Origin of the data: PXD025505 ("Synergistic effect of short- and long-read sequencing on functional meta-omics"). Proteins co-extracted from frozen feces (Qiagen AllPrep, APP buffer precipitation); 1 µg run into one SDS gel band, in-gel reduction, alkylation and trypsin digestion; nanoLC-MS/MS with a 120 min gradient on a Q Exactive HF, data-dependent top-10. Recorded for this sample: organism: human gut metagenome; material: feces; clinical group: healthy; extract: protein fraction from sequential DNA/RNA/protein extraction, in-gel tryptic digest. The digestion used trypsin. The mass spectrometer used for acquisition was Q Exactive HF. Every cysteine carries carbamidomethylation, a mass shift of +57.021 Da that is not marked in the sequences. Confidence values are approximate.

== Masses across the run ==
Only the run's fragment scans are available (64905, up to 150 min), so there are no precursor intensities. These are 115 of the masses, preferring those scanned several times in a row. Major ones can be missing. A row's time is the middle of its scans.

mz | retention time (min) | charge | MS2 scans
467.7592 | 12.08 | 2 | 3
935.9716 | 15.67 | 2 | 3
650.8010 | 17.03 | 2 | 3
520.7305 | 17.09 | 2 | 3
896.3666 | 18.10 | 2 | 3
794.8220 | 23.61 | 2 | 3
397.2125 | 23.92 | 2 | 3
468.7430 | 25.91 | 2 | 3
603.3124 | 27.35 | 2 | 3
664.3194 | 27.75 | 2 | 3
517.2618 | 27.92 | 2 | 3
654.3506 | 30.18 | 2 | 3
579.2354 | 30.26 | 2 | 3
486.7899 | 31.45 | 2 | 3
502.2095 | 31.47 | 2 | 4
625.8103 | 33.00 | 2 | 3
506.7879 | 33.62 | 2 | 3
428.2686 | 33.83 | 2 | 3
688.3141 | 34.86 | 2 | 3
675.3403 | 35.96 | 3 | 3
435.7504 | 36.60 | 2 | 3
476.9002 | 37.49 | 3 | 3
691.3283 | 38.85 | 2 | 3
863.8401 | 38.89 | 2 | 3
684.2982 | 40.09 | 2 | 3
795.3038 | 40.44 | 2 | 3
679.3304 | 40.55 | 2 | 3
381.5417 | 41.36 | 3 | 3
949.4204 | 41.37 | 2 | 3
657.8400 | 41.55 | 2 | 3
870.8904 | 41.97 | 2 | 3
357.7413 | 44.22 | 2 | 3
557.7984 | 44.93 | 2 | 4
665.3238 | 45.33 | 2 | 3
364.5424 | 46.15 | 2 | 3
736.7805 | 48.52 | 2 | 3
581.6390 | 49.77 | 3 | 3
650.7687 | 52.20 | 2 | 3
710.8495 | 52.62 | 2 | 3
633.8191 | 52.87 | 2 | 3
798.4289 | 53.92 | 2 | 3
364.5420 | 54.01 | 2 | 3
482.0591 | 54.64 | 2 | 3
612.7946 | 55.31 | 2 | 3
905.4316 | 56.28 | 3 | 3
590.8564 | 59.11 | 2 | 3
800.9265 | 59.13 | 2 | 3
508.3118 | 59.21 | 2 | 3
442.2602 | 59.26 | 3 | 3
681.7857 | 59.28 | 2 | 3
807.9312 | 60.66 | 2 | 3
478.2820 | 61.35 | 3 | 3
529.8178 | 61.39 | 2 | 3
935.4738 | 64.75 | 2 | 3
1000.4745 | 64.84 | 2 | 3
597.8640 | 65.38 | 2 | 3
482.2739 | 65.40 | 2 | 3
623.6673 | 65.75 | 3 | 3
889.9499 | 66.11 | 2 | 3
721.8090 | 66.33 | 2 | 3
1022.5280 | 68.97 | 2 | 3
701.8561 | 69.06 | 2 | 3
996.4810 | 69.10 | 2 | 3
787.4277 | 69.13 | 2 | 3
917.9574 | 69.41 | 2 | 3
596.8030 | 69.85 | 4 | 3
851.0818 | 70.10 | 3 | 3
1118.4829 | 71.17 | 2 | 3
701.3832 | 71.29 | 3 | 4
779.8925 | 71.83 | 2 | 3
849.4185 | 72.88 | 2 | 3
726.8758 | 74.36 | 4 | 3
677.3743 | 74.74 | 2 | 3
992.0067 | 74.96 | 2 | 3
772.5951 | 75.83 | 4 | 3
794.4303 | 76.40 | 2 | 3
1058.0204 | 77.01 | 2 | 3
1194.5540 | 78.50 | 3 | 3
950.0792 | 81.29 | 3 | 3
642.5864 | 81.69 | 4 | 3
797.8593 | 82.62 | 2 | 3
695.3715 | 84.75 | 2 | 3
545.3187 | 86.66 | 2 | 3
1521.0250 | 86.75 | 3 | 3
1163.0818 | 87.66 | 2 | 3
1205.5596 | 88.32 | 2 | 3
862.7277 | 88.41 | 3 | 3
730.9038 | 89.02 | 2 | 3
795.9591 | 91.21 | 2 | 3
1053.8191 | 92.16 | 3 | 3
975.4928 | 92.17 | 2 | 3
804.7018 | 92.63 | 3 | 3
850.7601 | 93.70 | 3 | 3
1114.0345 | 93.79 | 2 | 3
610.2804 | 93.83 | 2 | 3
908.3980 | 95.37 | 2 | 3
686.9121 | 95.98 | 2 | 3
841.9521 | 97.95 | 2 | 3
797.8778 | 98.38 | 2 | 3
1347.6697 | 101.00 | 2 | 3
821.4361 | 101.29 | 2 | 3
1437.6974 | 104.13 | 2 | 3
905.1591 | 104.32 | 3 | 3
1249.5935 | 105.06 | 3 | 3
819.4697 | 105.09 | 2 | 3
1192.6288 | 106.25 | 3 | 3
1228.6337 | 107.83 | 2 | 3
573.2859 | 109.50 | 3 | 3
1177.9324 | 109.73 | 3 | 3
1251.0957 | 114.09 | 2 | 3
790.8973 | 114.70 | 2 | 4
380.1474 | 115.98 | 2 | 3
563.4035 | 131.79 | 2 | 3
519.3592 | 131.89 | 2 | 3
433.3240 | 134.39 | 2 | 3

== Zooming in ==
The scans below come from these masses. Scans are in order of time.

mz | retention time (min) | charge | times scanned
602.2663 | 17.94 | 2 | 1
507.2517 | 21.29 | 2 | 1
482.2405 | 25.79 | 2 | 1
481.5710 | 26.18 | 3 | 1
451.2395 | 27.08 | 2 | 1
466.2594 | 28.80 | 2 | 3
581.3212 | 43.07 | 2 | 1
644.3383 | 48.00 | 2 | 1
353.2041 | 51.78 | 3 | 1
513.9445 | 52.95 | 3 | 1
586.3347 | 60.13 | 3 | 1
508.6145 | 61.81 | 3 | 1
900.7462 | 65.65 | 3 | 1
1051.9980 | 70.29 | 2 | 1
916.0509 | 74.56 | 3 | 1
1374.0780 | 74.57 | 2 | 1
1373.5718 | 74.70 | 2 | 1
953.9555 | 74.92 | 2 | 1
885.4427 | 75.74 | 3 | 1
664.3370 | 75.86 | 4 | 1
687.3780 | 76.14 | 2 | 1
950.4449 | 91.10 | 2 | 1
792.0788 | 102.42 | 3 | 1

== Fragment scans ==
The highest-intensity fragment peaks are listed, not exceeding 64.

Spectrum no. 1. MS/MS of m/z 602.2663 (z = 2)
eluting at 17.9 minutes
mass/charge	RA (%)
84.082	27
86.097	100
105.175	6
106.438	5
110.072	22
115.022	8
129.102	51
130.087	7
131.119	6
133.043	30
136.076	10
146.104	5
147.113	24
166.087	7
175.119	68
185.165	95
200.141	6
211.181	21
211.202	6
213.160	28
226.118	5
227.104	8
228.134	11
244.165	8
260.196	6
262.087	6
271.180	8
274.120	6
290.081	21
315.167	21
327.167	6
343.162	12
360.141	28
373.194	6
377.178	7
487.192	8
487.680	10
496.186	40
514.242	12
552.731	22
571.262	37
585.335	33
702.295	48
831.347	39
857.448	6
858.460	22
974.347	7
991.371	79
Candidate: VLCEMGHSDR, very strong
Fragment assignments: L/I immonium 86.097 | H immonium 110.072 | C(cam) immonium 133.043 | y1 175.119 | a2 185.165 | b2 213.160 | internal CE-CO 262.087 | internal LC 274.120 | internal CE 290.081 | b3 373.194 | y3 377.178 | y8-H2O++ 487.192 | y8-NH3++ 487.680 | y8++ 496.186 | y4 514.242 | y9++ 552.731 | y5 571.262 | y6 702.295 | y7 831.347 | y8-NH3 974.347 | y8 991.371

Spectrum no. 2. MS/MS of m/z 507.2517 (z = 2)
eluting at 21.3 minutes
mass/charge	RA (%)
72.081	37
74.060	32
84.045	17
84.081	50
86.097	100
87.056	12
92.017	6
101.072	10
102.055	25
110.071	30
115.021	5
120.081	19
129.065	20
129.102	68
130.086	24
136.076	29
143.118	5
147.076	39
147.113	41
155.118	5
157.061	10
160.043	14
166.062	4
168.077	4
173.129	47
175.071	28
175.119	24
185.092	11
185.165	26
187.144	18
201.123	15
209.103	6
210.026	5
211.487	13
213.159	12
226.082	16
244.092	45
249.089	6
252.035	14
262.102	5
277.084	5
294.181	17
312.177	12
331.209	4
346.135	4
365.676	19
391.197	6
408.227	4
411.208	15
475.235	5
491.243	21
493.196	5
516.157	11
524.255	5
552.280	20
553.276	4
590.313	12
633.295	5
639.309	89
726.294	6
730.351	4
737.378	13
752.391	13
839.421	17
Candidate: SSSISGSNFK, very strong
Fragment assignments: K-NH3 immonium 84.081 | L/I immonium 86.097 | N immonium 87.056 | F immonium 120.081 | y1-H2O 129.102 | y1-NH3 130.086 | a2 147.076 | y1 147.113 | b2-H2O 157.061 | internal SI-CO 173.129 | b2 175.071 | internal SI 201.123 | b3-H2O 244.092 | b3 262.102 | y2 294.181 | internal SGSN 346.135 | y3-NH3 391.197 | y3 408.227 | y8-H2O++ 411.208 | y5 552.280 | y6 639.309 | y7 752.391 | y8 839.421

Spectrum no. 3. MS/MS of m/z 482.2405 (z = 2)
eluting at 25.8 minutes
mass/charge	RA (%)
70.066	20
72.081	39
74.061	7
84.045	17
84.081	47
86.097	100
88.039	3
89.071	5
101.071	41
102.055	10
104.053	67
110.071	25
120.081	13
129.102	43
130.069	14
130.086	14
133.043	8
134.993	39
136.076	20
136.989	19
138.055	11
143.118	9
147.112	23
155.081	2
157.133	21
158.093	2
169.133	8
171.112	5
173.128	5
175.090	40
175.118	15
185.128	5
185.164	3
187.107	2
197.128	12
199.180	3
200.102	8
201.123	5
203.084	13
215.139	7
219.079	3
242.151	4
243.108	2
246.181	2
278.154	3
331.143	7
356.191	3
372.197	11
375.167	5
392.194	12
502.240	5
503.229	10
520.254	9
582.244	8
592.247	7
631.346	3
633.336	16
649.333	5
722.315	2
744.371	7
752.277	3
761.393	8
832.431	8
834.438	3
Candidate: MAQLQNMK, very strong
Fragment assignments: Q-NH3 immonium 84.045 | K-NH3 immonium 84.081 | L/I immonium 86.097 | Q immonium 101.071 | M immonium 104.053 | y1-H2O 129.102 | y1-NH3 130.086 | y1 147.112 | a2 175.090 | b2 203.084 | y2 278.154 | b3 331.143 | internal LQN 356.191 | y3-NH3 375.167 | y3 392.194 | y4-H2O 502.240 | y4-NH3 503.229 | y4 520.254 | y5 633.336 | y6-NH3 744.371 | y6 761.393 | y7 832.431

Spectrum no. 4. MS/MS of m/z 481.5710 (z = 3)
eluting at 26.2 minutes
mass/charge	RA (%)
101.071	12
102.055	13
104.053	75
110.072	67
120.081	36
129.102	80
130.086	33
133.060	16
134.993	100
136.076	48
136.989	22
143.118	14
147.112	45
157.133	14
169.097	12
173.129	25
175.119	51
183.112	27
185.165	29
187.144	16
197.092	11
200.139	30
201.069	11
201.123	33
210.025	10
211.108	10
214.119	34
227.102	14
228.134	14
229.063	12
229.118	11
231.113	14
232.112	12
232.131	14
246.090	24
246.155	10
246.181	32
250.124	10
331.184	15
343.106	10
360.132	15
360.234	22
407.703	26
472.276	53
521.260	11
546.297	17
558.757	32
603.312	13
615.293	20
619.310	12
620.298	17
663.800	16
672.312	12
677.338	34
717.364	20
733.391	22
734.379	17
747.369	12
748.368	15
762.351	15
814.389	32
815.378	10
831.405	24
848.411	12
Candidate: VNIGNMHMADGKR, very strong
Fragment assignments: M immonium 104.053 | H immonium 110.072 | y1 175.119 | b2-NH3 197.092 | b2 214.119 | y3 360.234 | y7++ 407.703 | y5 546.297 | y10++ 558.757 | y11++ 615.293 | y12-NH3++ 663.800 | y12++ 672.312 | y6 677.338 | b7-H2O 748.368 | y7 814.389

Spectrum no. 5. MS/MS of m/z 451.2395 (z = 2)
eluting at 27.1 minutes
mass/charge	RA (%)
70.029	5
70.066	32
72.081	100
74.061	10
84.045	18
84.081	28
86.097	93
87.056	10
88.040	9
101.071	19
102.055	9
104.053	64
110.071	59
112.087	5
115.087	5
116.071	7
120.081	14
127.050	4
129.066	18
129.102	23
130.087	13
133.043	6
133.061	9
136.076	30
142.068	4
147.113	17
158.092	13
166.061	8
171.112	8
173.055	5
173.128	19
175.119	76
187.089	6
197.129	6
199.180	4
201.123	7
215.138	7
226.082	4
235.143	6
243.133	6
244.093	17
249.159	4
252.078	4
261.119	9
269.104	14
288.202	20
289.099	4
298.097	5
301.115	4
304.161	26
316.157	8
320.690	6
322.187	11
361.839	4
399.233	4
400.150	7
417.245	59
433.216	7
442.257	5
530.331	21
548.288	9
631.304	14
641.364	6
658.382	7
Candidate: AGDQIEIR, very strong
Fragment assignments: E-H2O immonium 84.045 | L/I immonium 86.097 | D immonium 88.040 | a2 101.071 | E immonium 102.055 | R-NH3 immonium 112.087 | b2 129.066 | y1-NH3 158.092 | y1 175.119 | b3-H2O 226.082 | b3 244.093 | y2 288.202 | internal GDQ 301.115 | y5-H2O++ 320.690 | y3-H2O 399.233 | y3 417.245 | y4 530.331 | y5-NH3 641.364 | y5 658.382

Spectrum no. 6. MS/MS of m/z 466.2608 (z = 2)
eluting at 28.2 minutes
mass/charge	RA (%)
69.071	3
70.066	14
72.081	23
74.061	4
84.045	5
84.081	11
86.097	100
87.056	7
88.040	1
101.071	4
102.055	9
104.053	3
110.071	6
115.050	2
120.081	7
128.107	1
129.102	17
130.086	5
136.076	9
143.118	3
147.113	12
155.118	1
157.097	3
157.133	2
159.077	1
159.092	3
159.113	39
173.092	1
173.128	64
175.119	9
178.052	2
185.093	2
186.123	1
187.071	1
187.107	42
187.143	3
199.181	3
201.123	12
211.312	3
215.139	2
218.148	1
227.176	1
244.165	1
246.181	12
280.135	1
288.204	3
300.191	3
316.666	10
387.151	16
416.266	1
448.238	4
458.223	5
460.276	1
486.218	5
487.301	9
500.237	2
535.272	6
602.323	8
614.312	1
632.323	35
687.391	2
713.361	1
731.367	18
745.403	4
Candidate: SVIPSSDVK, very strong
Fragment assignments: P immonium 70.066 | V immonium 72.081 | K-NH3 immonium 84.081 | L/I immonium 86.097 | D immonium 88.040 | y1-H2O 129.102 | y1-NH3 130.086 | y1 147.113 | internal PS-CO 157.097 | a2 159.113 | internal PS 185.093 | b2 187.107 | y2 246.181 | b3 300.191 | y6++ 316.666 | internal PSSD 387.151 | y4 448.238 | internal PSSDV 486.218 | y5 535.272 | y6-H2O 614.312 | y6 632.323 | y7 745.403

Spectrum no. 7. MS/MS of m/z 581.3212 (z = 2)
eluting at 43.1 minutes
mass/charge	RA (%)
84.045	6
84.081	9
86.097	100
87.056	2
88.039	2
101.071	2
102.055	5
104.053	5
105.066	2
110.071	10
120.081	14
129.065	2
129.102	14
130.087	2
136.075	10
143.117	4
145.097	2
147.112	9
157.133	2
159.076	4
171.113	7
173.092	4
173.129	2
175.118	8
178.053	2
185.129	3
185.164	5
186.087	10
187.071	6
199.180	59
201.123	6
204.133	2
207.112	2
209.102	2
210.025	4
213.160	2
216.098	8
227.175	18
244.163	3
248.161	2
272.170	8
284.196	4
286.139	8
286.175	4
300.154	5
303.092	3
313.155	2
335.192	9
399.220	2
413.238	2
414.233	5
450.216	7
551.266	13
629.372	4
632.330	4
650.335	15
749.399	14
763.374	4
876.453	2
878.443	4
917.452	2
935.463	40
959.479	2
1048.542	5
Candidate: LLGEVVTDSTK, very strong
Fragment assignments: E-H2O immonium 84.045 | K-NH3 immonium 84.081 | L/I immonium 86.097 | D immonium 88.039 | E immonium 102.055 | y1-H2O 129.102 | y1-NH3 130.087 | internal LG-CO 143.117 | y1 147.112 | internal GE-CO 159.076 | internal LG 171.113 | internal VT-CO 173.129 | internal GE 187.071 | a2 199.180 | internal VT 201.123 | b2 227.175 | y2 248.161 | b3 284.196 | internal GEV 286.139 | internal LGE 300.154 | y3 335.192 | internal LGEV 399.220 | b4 413.238 | y4 450.216 | y5 551.266 | y6-H2O 632.330 | y6 650.335 | y7 749.399 | y8 878.443 | y9-H2O 917.452 | y9 935.463 | y10 1048.542

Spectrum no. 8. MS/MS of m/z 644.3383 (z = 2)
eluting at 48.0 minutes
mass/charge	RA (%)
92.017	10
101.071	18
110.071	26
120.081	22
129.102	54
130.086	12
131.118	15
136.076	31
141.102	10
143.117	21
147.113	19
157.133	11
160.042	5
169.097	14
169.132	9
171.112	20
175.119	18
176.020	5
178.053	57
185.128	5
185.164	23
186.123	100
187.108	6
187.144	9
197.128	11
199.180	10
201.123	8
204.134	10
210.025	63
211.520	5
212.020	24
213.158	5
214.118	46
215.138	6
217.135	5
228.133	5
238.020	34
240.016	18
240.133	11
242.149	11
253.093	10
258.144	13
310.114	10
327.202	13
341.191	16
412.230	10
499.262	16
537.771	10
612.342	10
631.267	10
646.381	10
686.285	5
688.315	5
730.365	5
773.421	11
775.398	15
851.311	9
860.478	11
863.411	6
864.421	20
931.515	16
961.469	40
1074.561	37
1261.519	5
Candidate: NVLGEYLSAHGK, very strong
Fragment assignments: H immonium 110.071 | y1-H2O 129.102 | y1-NH3 130.086 | Y immonium 136.076 | y1 147.113 | a2 186.123 | y2-NH3 187.108 | y2 204.134 | b2 214.118 | b3 327.202 | y3 341.191 | y4 412.230 | y5 499.262 | y6 612.342 | y7 775.398 | y9 961.469 | y10 1074.561

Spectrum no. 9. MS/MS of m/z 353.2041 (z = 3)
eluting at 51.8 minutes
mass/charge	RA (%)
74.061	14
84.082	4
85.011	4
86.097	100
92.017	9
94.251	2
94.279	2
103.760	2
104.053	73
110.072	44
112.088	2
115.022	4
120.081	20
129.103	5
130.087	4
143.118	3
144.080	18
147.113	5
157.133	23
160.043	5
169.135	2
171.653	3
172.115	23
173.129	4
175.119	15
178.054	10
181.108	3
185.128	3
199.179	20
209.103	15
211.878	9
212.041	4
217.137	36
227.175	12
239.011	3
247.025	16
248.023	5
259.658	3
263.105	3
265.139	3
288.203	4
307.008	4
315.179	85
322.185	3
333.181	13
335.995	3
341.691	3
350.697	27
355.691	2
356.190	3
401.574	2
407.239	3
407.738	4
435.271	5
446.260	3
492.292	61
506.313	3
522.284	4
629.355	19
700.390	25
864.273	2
Candidate: MLLAHGFLR, very strong
Fragment assignments: L/I immonium 86.097 | M immonium 104.053 | H immonium 110.072 | R-NH3 immonium 112.088 | F immonium 120.081 | internal LA-CO 157.133 | y1 175.119 | internal AH-CO 181.108 | internal LA 185.128 | internal LL-CO 199.179 | internal AH 209.103 | a2 217.137 | internal LL 227.175 | y2 288.203 | y5++ 315.179 | internal LAH 322.185 | y6++ 350.697 | y7++ 407.239 | y3 435.271 | y4 492.292 | y5 629.355 | y6 700.390

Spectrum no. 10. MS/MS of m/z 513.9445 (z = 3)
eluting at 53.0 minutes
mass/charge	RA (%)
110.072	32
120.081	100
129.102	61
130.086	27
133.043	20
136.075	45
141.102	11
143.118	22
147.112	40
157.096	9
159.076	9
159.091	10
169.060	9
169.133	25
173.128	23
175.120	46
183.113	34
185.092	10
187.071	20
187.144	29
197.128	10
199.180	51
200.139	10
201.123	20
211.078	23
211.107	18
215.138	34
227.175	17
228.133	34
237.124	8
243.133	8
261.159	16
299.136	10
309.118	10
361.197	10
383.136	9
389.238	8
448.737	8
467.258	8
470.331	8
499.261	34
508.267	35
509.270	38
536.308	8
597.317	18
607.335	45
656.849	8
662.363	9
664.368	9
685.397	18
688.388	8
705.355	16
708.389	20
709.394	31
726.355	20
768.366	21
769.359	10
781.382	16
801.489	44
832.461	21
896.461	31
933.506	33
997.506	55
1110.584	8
Candidate: LNTTITGLEM[Oxidation]FRK, very strong
Fragment assignments: F immonium 120.081 | y1-H2O 129.102 | y1-NH3 130.086 | y1 147.112 | a2 200.139 | b2-NH3 211.107 | b2 228.133 | y7++ 448.737 | y8-CH4SO++ 467.258 | y8++ 499.261 | precursor-NH3+++ 508.267 | y4 597.317 | y11++ 656.849 | y5-CH4SO 662.363 | y12-NH3++ 705.355 | y5 726.355 | y7-CH4SO 832.461 | y7 896.461 | y8-CH4SO 933.506 | y8 997.506 | y9 1110.584

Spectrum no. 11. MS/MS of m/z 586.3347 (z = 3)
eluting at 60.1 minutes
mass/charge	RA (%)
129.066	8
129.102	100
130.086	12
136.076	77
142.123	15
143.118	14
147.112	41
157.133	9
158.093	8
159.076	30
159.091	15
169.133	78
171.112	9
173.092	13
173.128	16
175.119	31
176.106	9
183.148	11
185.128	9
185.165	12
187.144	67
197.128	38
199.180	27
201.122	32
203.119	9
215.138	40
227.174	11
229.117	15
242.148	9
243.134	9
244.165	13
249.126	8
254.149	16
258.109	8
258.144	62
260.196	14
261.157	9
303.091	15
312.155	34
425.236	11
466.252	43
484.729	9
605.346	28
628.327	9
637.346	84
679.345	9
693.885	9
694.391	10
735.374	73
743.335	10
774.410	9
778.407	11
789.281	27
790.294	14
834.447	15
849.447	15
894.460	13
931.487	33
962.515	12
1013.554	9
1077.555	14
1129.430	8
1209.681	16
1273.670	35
Candidate: ITGVIPVDLAVEQM[Oxidation]KK, very strong
Fragment assignments: y1-H2O 129.102 | y1-NH3 130.086 | y1 147.112 | a2 187.144 | b2-H2O 197.128 | b2 215.138 | a3 244.165 | b3-H2O 254.149 | internal TGV 258.144 | internal PVD 312.155 | y7++ 425.236 | y11-CH4SO++ 605.346 | y11++ 637.346 | y5 679.345 | y12++ 693.885 | y12++ 13C 694.391 | y6 778.407 | y7 849.447 | y8 962.515 | y9-CH4SO 1013.554 | y9 1077.555 | y11-CH4SO 1209.681 | y11 1273.670

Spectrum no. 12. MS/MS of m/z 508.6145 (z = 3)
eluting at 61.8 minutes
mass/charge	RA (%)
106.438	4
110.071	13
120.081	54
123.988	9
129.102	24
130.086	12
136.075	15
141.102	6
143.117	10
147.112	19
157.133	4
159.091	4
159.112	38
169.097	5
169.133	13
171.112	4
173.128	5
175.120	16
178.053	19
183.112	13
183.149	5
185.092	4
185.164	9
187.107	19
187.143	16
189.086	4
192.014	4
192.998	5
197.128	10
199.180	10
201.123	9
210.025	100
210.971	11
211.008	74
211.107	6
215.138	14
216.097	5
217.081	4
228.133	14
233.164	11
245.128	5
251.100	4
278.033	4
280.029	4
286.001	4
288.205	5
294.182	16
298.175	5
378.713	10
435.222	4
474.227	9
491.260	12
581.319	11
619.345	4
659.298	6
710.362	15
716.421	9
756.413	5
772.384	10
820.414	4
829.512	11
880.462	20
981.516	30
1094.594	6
Relative to scan 10, the neutral mass is about 15.99 Da lighter. Shared peaks include that scan's b2 and y1. Moved by the same mass, divided by the ion's charge: that scan's y4 to 581.319, y5 to 710.362, y7 to 880.462, y8 to 981.516, y8++ to 491.260.
Candidate: LNTTITGLEMFRK, very strong
Fragment assignments: F immonium 120.081 | y1-H2O 129.102 | y1-NH3 130.086 | y1 147.112 | b2-NH3 211.107 | b2 228.133 | y8++ 491.260 | y4 581.319 | y5 710.362 | y7 880.462 | y8 981.516 | y9 1094.594

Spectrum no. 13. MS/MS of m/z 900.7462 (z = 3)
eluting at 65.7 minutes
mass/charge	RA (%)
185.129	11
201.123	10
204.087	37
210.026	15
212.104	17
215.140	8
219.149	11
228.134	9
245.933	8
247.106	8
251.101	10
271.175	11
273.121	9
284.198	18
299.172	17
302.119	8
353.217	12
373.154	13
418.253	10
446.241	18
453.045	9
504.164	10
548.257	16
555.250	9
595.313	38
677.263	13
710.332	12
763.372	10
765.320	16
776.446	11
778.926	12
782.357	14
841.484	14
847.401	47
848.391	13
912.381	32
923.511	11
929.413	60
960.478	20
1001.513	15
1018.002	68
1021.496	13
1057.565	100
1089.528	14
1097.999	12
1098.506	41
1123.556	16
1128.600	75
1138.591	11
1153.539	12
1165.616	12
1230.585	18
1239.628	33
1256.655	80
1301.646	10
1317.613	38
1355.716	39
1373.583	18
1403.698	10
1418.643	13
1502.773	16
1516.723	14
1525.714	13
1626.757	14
Candidate: MTSANPNGNWTSSDLYIHDGSYLR with an M+1 precursor, moderate; else MTSANPN[Deamidated]GNWTSSDLYIHDGSYLR, very weak
Fragment assignments, taking the likeliest candidate: y2-NH3 271.175 | b4-H2O 373.154 | y5 595.313 | y7 847.401 | y8 960.478 | y19++ 1097.999 | y19++ 13C 1098.506 | y13 1525.714 | y14 1626.757

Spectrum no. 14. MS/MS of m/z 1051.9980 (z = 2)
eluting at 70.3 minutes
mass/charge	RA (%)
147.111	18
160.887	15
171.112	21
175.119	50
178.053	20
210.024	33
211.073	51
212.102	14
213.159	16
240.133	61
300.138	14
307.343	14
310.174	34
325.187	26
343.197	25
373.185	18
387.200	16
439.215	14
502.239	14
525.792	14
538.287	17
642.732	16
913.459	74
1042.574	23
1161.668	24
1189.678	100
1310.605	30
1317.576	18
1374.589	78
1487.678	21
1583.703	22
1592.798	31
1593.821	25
Candidate: GLATLCIGGGM[Oxidation]GCSTIVEKY, strong
Fragment assignments: b2 171.112 | y2 310.174 | b4-H2O 325.187 | b4 343.197 | y3 439.215 | y4 538.287 | y13-CH4SO 1310.605 | y12 1317.576 | y13 1374.589 | y14 1487.678 | y15-CH4SO 1583.703

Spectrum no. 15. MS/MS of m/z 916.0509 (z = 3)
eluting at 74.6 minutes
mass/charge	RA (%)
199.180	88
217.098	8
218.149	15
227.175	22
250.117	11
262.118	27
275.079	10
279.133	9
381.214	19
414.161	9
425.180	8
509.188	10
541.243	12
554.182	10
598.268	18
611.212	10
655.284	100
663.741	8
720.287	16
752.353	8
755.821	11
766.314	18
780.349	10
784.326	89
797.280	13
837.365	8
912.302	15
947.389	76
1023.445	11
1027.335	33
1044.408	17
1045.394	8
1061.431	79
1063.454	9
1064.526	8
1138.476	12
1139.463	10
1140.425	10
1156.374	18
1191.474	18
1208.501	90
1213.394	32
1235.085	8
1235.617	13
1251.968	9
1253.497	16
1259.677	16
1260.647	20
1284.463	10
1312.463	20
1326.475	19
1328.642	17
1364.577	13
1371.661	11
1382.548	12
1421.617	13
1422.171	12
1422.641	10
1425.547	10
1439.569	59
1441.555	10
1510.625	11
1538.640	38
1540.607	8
Candidate: LIGDDEHGWDDEGVFNYEGGCYAK, very strong
Fragment assignments: a2 199.180 | y2 218.149 | b2 227.175 | internal FN 262.118 | internal GGC 275.079 | y3 381.214 | internal FNY 425.180 | y4 541.243 | y5 598.268 | y6 655.284 | b13++ 720.287 | a7 752.353 | y7-H2O 766.314 | b7 780.349 | y7 784.326 | b8 837.365 | y8 947.389 | b9 1023.445 | y9-NH3 1044.408 | y9 1061.431 | b10 1138.476 | y10-NH3 1191.474 | y10 1208.501 | y22-NH3++ 1251.968 | b11 1253.497 | y12 1364.577 | b12 1382.548 | b13 1439.569 | b14 1538.640

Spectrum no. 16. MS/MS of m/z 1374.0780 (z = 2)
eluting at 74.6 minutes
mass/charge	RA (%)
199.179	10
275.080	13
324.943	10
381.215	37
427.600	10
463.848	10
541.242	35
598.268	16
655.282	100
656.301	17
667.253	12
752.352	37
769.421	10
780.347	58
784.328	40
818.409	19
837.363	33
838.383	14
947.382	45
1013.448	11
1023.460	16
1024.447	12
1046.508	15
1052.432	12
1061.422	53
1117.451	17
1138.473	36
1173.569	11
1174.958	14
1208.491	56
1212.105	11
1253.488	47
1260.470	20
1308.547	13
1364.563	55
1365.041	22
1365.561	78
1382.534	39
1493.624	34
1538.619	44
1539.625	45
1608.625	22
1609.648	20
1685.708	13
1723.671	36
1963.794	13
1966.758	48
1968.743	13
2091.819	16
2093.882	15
Candidate: LIGDDEHGWDDEGVFNYEGGCYAK with an M+1 precursor, very strong
Fragment assignments: a2 199.179 | internal GGC 275.080 | y3 381.215 | y4 541.242 | y5 598.268 | y6 655.282 | a7 752.352 | b7 780.347 | y7 784.328 | b8 837.363 | y8 947.382 | b9 1023.460 | y18++ 1052.432 | y9 1061.422 | b10 1138.473 | b21-NH3++ 1174.958 | y10 1208.491 | b11 1253.488 | y22++ 1260.470 | precursor-H2O++ 1364.563 | precursor-NH3++ 1365.041 | b12 1382.534 | y13 1493.624 | b14 1538.619 | b14 13C 1539.625 | y14 1608.625 | b15 1685.708 | y15 1723.671 | y17 1966.758 | b18 2091.819

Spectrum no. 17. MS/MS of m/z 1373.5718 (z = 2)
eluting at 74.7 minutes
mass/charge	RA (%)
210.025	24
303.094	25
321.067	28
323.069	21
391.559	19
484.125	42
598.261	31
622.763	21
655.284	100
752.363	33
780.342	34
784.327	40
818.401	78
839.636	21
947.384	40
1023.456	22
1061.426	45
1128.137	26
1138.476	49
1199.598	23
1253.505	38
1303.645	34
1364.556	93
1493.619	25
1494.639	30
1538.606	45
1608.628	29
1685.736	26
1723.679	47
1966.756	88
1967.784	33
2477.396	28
Same neutral mass as scan 15, in a different charge state and at about the same time. Recurring here: scan 15's b10, b11, b14, y5, y6, y7, y8 and y9.
Candidate: LIGDDEHGWDDEGVFNYEGGCYAK, strong
Fragment assignments: y5 598.261 | y6 655.284 | b7 780.342 | y7 784.327 | y8 947.384 | b9 1023.456 | y9 1061.426 | b10 1138.476 | b11 1253.505 | precursor-H2O++ 1364.556 | y13 1493.619 | b14 1538.606 | y14 1608.628 | y15 1723.679 | y17 1966.756

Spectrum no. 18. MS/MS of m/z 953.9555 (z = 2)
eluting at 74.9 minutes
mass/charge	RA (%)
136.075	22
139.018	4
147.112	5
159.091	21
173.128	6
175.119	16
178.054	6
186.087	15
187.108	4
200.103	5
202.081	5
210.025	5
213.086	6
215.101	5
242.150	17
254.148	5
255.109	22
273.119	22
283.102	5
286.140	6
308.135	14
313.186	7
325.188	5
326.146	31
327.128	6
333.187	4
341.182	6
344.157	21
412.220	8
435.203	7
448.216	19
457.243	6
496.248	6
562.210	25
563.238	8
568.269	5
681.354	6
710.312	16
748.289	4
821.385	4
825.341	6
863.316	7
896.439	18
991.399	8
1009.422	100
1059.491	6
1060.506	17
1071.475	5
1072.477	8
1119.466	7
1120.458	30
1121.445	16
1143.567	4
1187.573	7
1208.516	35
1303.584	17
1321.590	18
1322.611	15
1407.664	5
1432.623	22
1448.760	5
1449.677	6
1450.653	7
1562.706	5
Candidate: ANSAIQLAQPSDFDWDK with an M+1 precursor, very strong
Fragment assignments: y1 147.112 | W immonium 159.091 | b2 186.087 | internal AQ 200.103 | internal NS 202.081 | internal IQ 242.150 | b3-H2O 255.109 | b3 273.119 | internal AIQ 313.186 | b4-H2O 326.146 | b4-NH3 327.128 | b4 344.157 | y3 448.216 | b5 457.243 | internal PSDFD 562.210 | y4 563.238 | b6-NH3 568.269 | b7-NH3 681.354 | y5 710.312 | internal PSDFDW 748.289 | y6 825.341 | y8-H2O 991.399 | y8 1009.422 | y9-H2O 1119.466 | y9-NH3 1120.458 | y10 1208.516 | y11-H2O 1303.584 | y11 1321.590 | y12-NH3 1432.623 | y12 1449.677

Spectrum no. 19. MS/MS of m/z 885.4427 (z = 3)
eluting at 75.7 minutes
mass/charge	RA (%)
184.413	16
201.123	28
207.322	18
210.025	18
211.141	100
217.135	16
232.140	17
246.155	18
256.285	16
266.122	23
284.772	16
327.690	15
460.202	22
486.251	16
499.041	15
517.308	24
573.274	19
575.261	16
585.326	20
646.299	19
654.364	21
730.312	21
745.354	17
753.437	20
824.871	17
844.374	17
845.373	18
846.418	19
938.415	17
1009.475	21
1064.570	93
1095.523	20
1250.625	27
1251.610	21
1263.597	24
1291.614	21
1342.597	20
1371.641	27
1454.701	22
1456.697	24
Candidate: KLEDVIGPSMQGGDYPDVVHLATGR, strong
Fragment assignments: y2 232.140 | y6++ 327.690 | b4 486.251 | y5 517.308 | b5 585.326 | y6 654.364 | y7 753.437 | y10 1064.570 | y24++ 1263.597 | y14 1456.697

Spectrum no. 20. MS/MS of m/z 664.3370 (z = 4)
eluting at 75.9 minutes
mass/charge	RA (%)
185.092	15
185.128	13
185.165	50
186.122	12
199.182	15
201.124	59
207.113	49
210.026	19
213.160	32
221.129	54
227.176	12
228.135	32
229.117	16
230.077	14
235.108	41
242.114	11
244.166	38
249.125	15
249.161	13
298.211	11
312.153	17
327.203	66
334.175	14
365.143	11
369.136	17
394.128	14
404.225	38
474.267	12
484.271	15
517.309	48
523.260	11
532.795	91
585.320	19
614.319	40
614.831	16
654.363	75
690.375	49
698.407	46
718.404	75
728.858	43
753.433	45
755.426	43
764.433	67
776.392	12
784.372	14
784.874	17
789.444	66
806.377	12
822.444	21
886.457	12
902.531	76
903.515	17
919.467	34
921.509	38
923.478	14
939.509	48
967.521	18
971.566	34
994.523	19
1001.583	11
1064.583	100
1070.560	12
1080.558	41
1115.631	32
The same neutral mass as scan 19, in a different charge state and at about the same time. Recurring here: scan 19's b5, y5, y6, y7 and y10.
Candidate: KLEDVIGPSMQGGDYPDVVHLATGR, very strong
Fragment assignments: internal GGD 230.077 | internal GPS 242.114 | internal PDV 312.153 | y4 404.225 | y9++ 484.271 | y5 517.309 | y10++ 532.795 | b5 585.320 | y11++ 614.319 | y6 654.363 | b6 698.407 | y14++ 728.858 | y7 753.433 | b7 755.426 | y15-NH3++ 784.372 | y15-NH3++ 13C 784.874 | b9-H2O 921.509 | b9 939.509 | y9 967.521 | y10 1064.583 | b10 1070.560

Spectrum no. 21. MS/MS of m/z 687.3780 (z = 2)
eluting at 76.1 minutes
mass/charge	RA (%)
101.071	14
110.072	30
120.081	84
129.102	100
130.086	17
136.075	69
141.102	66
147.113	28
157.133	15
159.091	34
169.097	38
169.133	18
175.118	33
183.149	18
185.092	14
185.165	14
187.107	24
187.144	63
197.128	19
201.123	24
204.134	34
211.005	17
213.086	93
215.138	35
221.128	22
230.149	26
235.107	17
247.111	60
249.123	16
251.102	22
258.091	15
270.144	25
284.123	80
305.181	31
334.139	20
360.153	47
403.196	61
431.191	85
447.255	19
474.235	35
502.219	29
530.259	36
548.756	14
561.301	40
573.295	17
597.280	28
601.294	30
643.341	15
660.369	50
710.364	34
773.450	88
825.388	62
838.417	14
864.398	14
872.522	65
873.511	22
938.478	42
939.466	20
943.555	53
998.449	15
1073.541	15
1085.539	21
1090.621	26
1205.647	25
Candidate: APDFAVIVNAATKG, very strong
Fragment assignments: F immonium 120.081 | a2 141.102 | b2 169.097 | y2-NH3 187.107 | y2 204.134 | b3 284.123 | y3 305.181 | internal DFA 334.139 | internal PDF 360.153 | a4 403.196 | b4 431.191 | y5 447.255 | internal PDFAV 530.259 | y6 561.301 | b6 601.294 | y7-NH3 643.341 | y7 660.369 | y8 773.450 | y9 872.522 | y10 943.555 | y11 1090.621 | y12 1205.647

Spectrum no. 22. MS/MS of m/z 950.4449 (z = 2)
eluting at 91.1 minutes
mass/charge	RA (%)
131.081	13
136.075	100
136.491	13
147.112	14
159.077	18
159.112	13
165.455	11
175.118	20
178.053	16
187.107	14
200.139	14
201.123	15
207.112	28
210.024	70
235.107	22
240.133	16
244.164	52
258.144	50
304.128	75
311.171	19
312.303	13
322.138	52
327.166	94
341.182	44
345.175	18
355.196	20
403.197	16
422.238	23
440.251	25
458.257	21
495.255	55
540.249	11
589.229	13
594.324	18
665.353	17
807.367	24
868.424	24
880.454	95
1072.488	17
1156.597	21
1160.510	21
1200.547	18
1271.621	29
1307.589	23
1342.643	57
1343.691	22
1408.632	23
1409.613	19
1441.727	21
Candidate: AYSVATFYENFSFEPK, very strong
Fragment assignments: Y immonium 136.075 | y1 147.112 | a2 207.112 | b2 235.107 | internal SVA-H2O 240.133 | y2 244.164 | internal SVA 258.144 | b3-H2O 304.128 | b3 322.138 | y3-H2O 355.196 | b4-H2O 403.197 | y7 868.424 | y9 1160.510 | y10 1307.589 | y11 1408.632

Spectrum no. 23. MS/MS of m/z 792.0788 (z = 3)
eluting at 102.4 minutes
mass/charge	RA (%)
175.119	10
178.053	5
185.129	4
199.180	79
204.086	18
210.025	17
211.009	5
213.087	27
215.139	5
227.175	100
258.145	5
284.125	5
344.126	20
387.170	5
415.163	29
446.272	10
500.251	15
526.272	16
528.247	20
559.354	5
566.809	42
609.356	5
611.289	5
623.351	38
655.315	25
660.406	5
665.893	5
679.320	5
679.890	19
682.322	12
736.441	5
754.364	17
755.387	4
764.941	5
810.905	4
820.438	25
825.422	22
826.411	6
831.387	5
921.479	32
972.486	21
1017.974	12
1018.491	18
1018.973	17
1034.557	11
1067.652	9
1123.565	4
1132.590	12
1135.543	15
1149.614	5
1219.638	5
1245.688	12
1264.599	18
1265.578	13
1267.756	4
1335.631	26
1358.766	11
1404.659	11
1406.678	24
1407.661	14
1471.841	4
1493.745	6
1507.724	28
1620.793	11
Candidate: LLIPDMALTAAEYFAVEHNQK, very strong
Fragment assignments: internal AL 185.129 | a2 199.180 | internal PD 213.087 | internal LT 215.139 | b2 227.175 | y2-NH3 258.145 | internal PDM 344.126 | internal PDMA 415.163 | y4 526.272 | internal PDMAL 528.247 | y5 655.315 | y13++ 754.364 | y14++ 810.905 | y7 825.422 | y8 972.486 | y18++ 1017.974 | y9 1135.543 | y10 1264.599 | y11 1335.631 | y12 1406.678 | y13 1507.724 | y14 1620.793

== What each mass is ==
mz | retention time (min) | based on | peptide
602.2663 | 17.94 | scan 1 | VLCEMGHSDR
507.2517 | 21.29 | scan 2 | SSSISGSNFK
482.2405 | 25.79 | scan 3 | MAQLQNMK
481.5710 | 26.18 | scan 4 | VNIGNMHMADGKR
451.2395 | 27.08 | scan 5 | AGDQIEIR
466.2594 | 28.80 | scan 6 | SVIPSSDVK
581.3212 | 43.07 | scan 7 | LLGEVVTDSTK
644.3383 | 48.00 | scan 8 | NVLGEYLSAHGK
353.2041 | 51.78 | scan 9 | MLLAHGFLR
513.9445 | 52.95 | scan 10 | LNTTITGLEM[Oxidation]FRK
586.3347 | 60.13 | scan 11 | ITGVIPVDLAVEQM[Oxidation]KK
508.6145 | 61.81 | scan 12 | LNTTITGLEMFRK
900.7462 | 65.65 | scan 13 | MTSANPNGNWTSSDLYIHDGSYLR with an M+1 precursor (uncertain)
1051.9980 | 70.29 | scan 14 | GLATLCIGGGM[Oxidation]GCSTIVEKY
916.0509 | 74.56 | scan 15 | LIGDDEHGWDDEGVFNYEGGCYAK
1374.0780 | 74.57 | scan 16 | LIGDDEHGWDDEGVFNYEGGCYAK with an M+1 precursor
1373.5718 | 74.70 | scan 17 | LIGDDEHGWDDEGVFNYEGGCYAK
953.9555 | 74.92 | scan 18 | ANSAIQLAQPSDFDWDK with an M+1 precursor
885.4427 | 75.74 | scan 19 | KLEDVIGPSMQGGDYPDVVHLATGR
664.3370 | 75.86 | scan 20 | KLEDVIGPSMQGGDYPDVVHLATGR
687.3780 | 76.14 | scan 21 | APDFAVIVNAATKG
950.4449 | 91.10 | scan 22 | AYSVATFYENFSFEPK
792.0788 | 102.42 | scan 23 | LLIPDMALTAAEYFAVEHNQK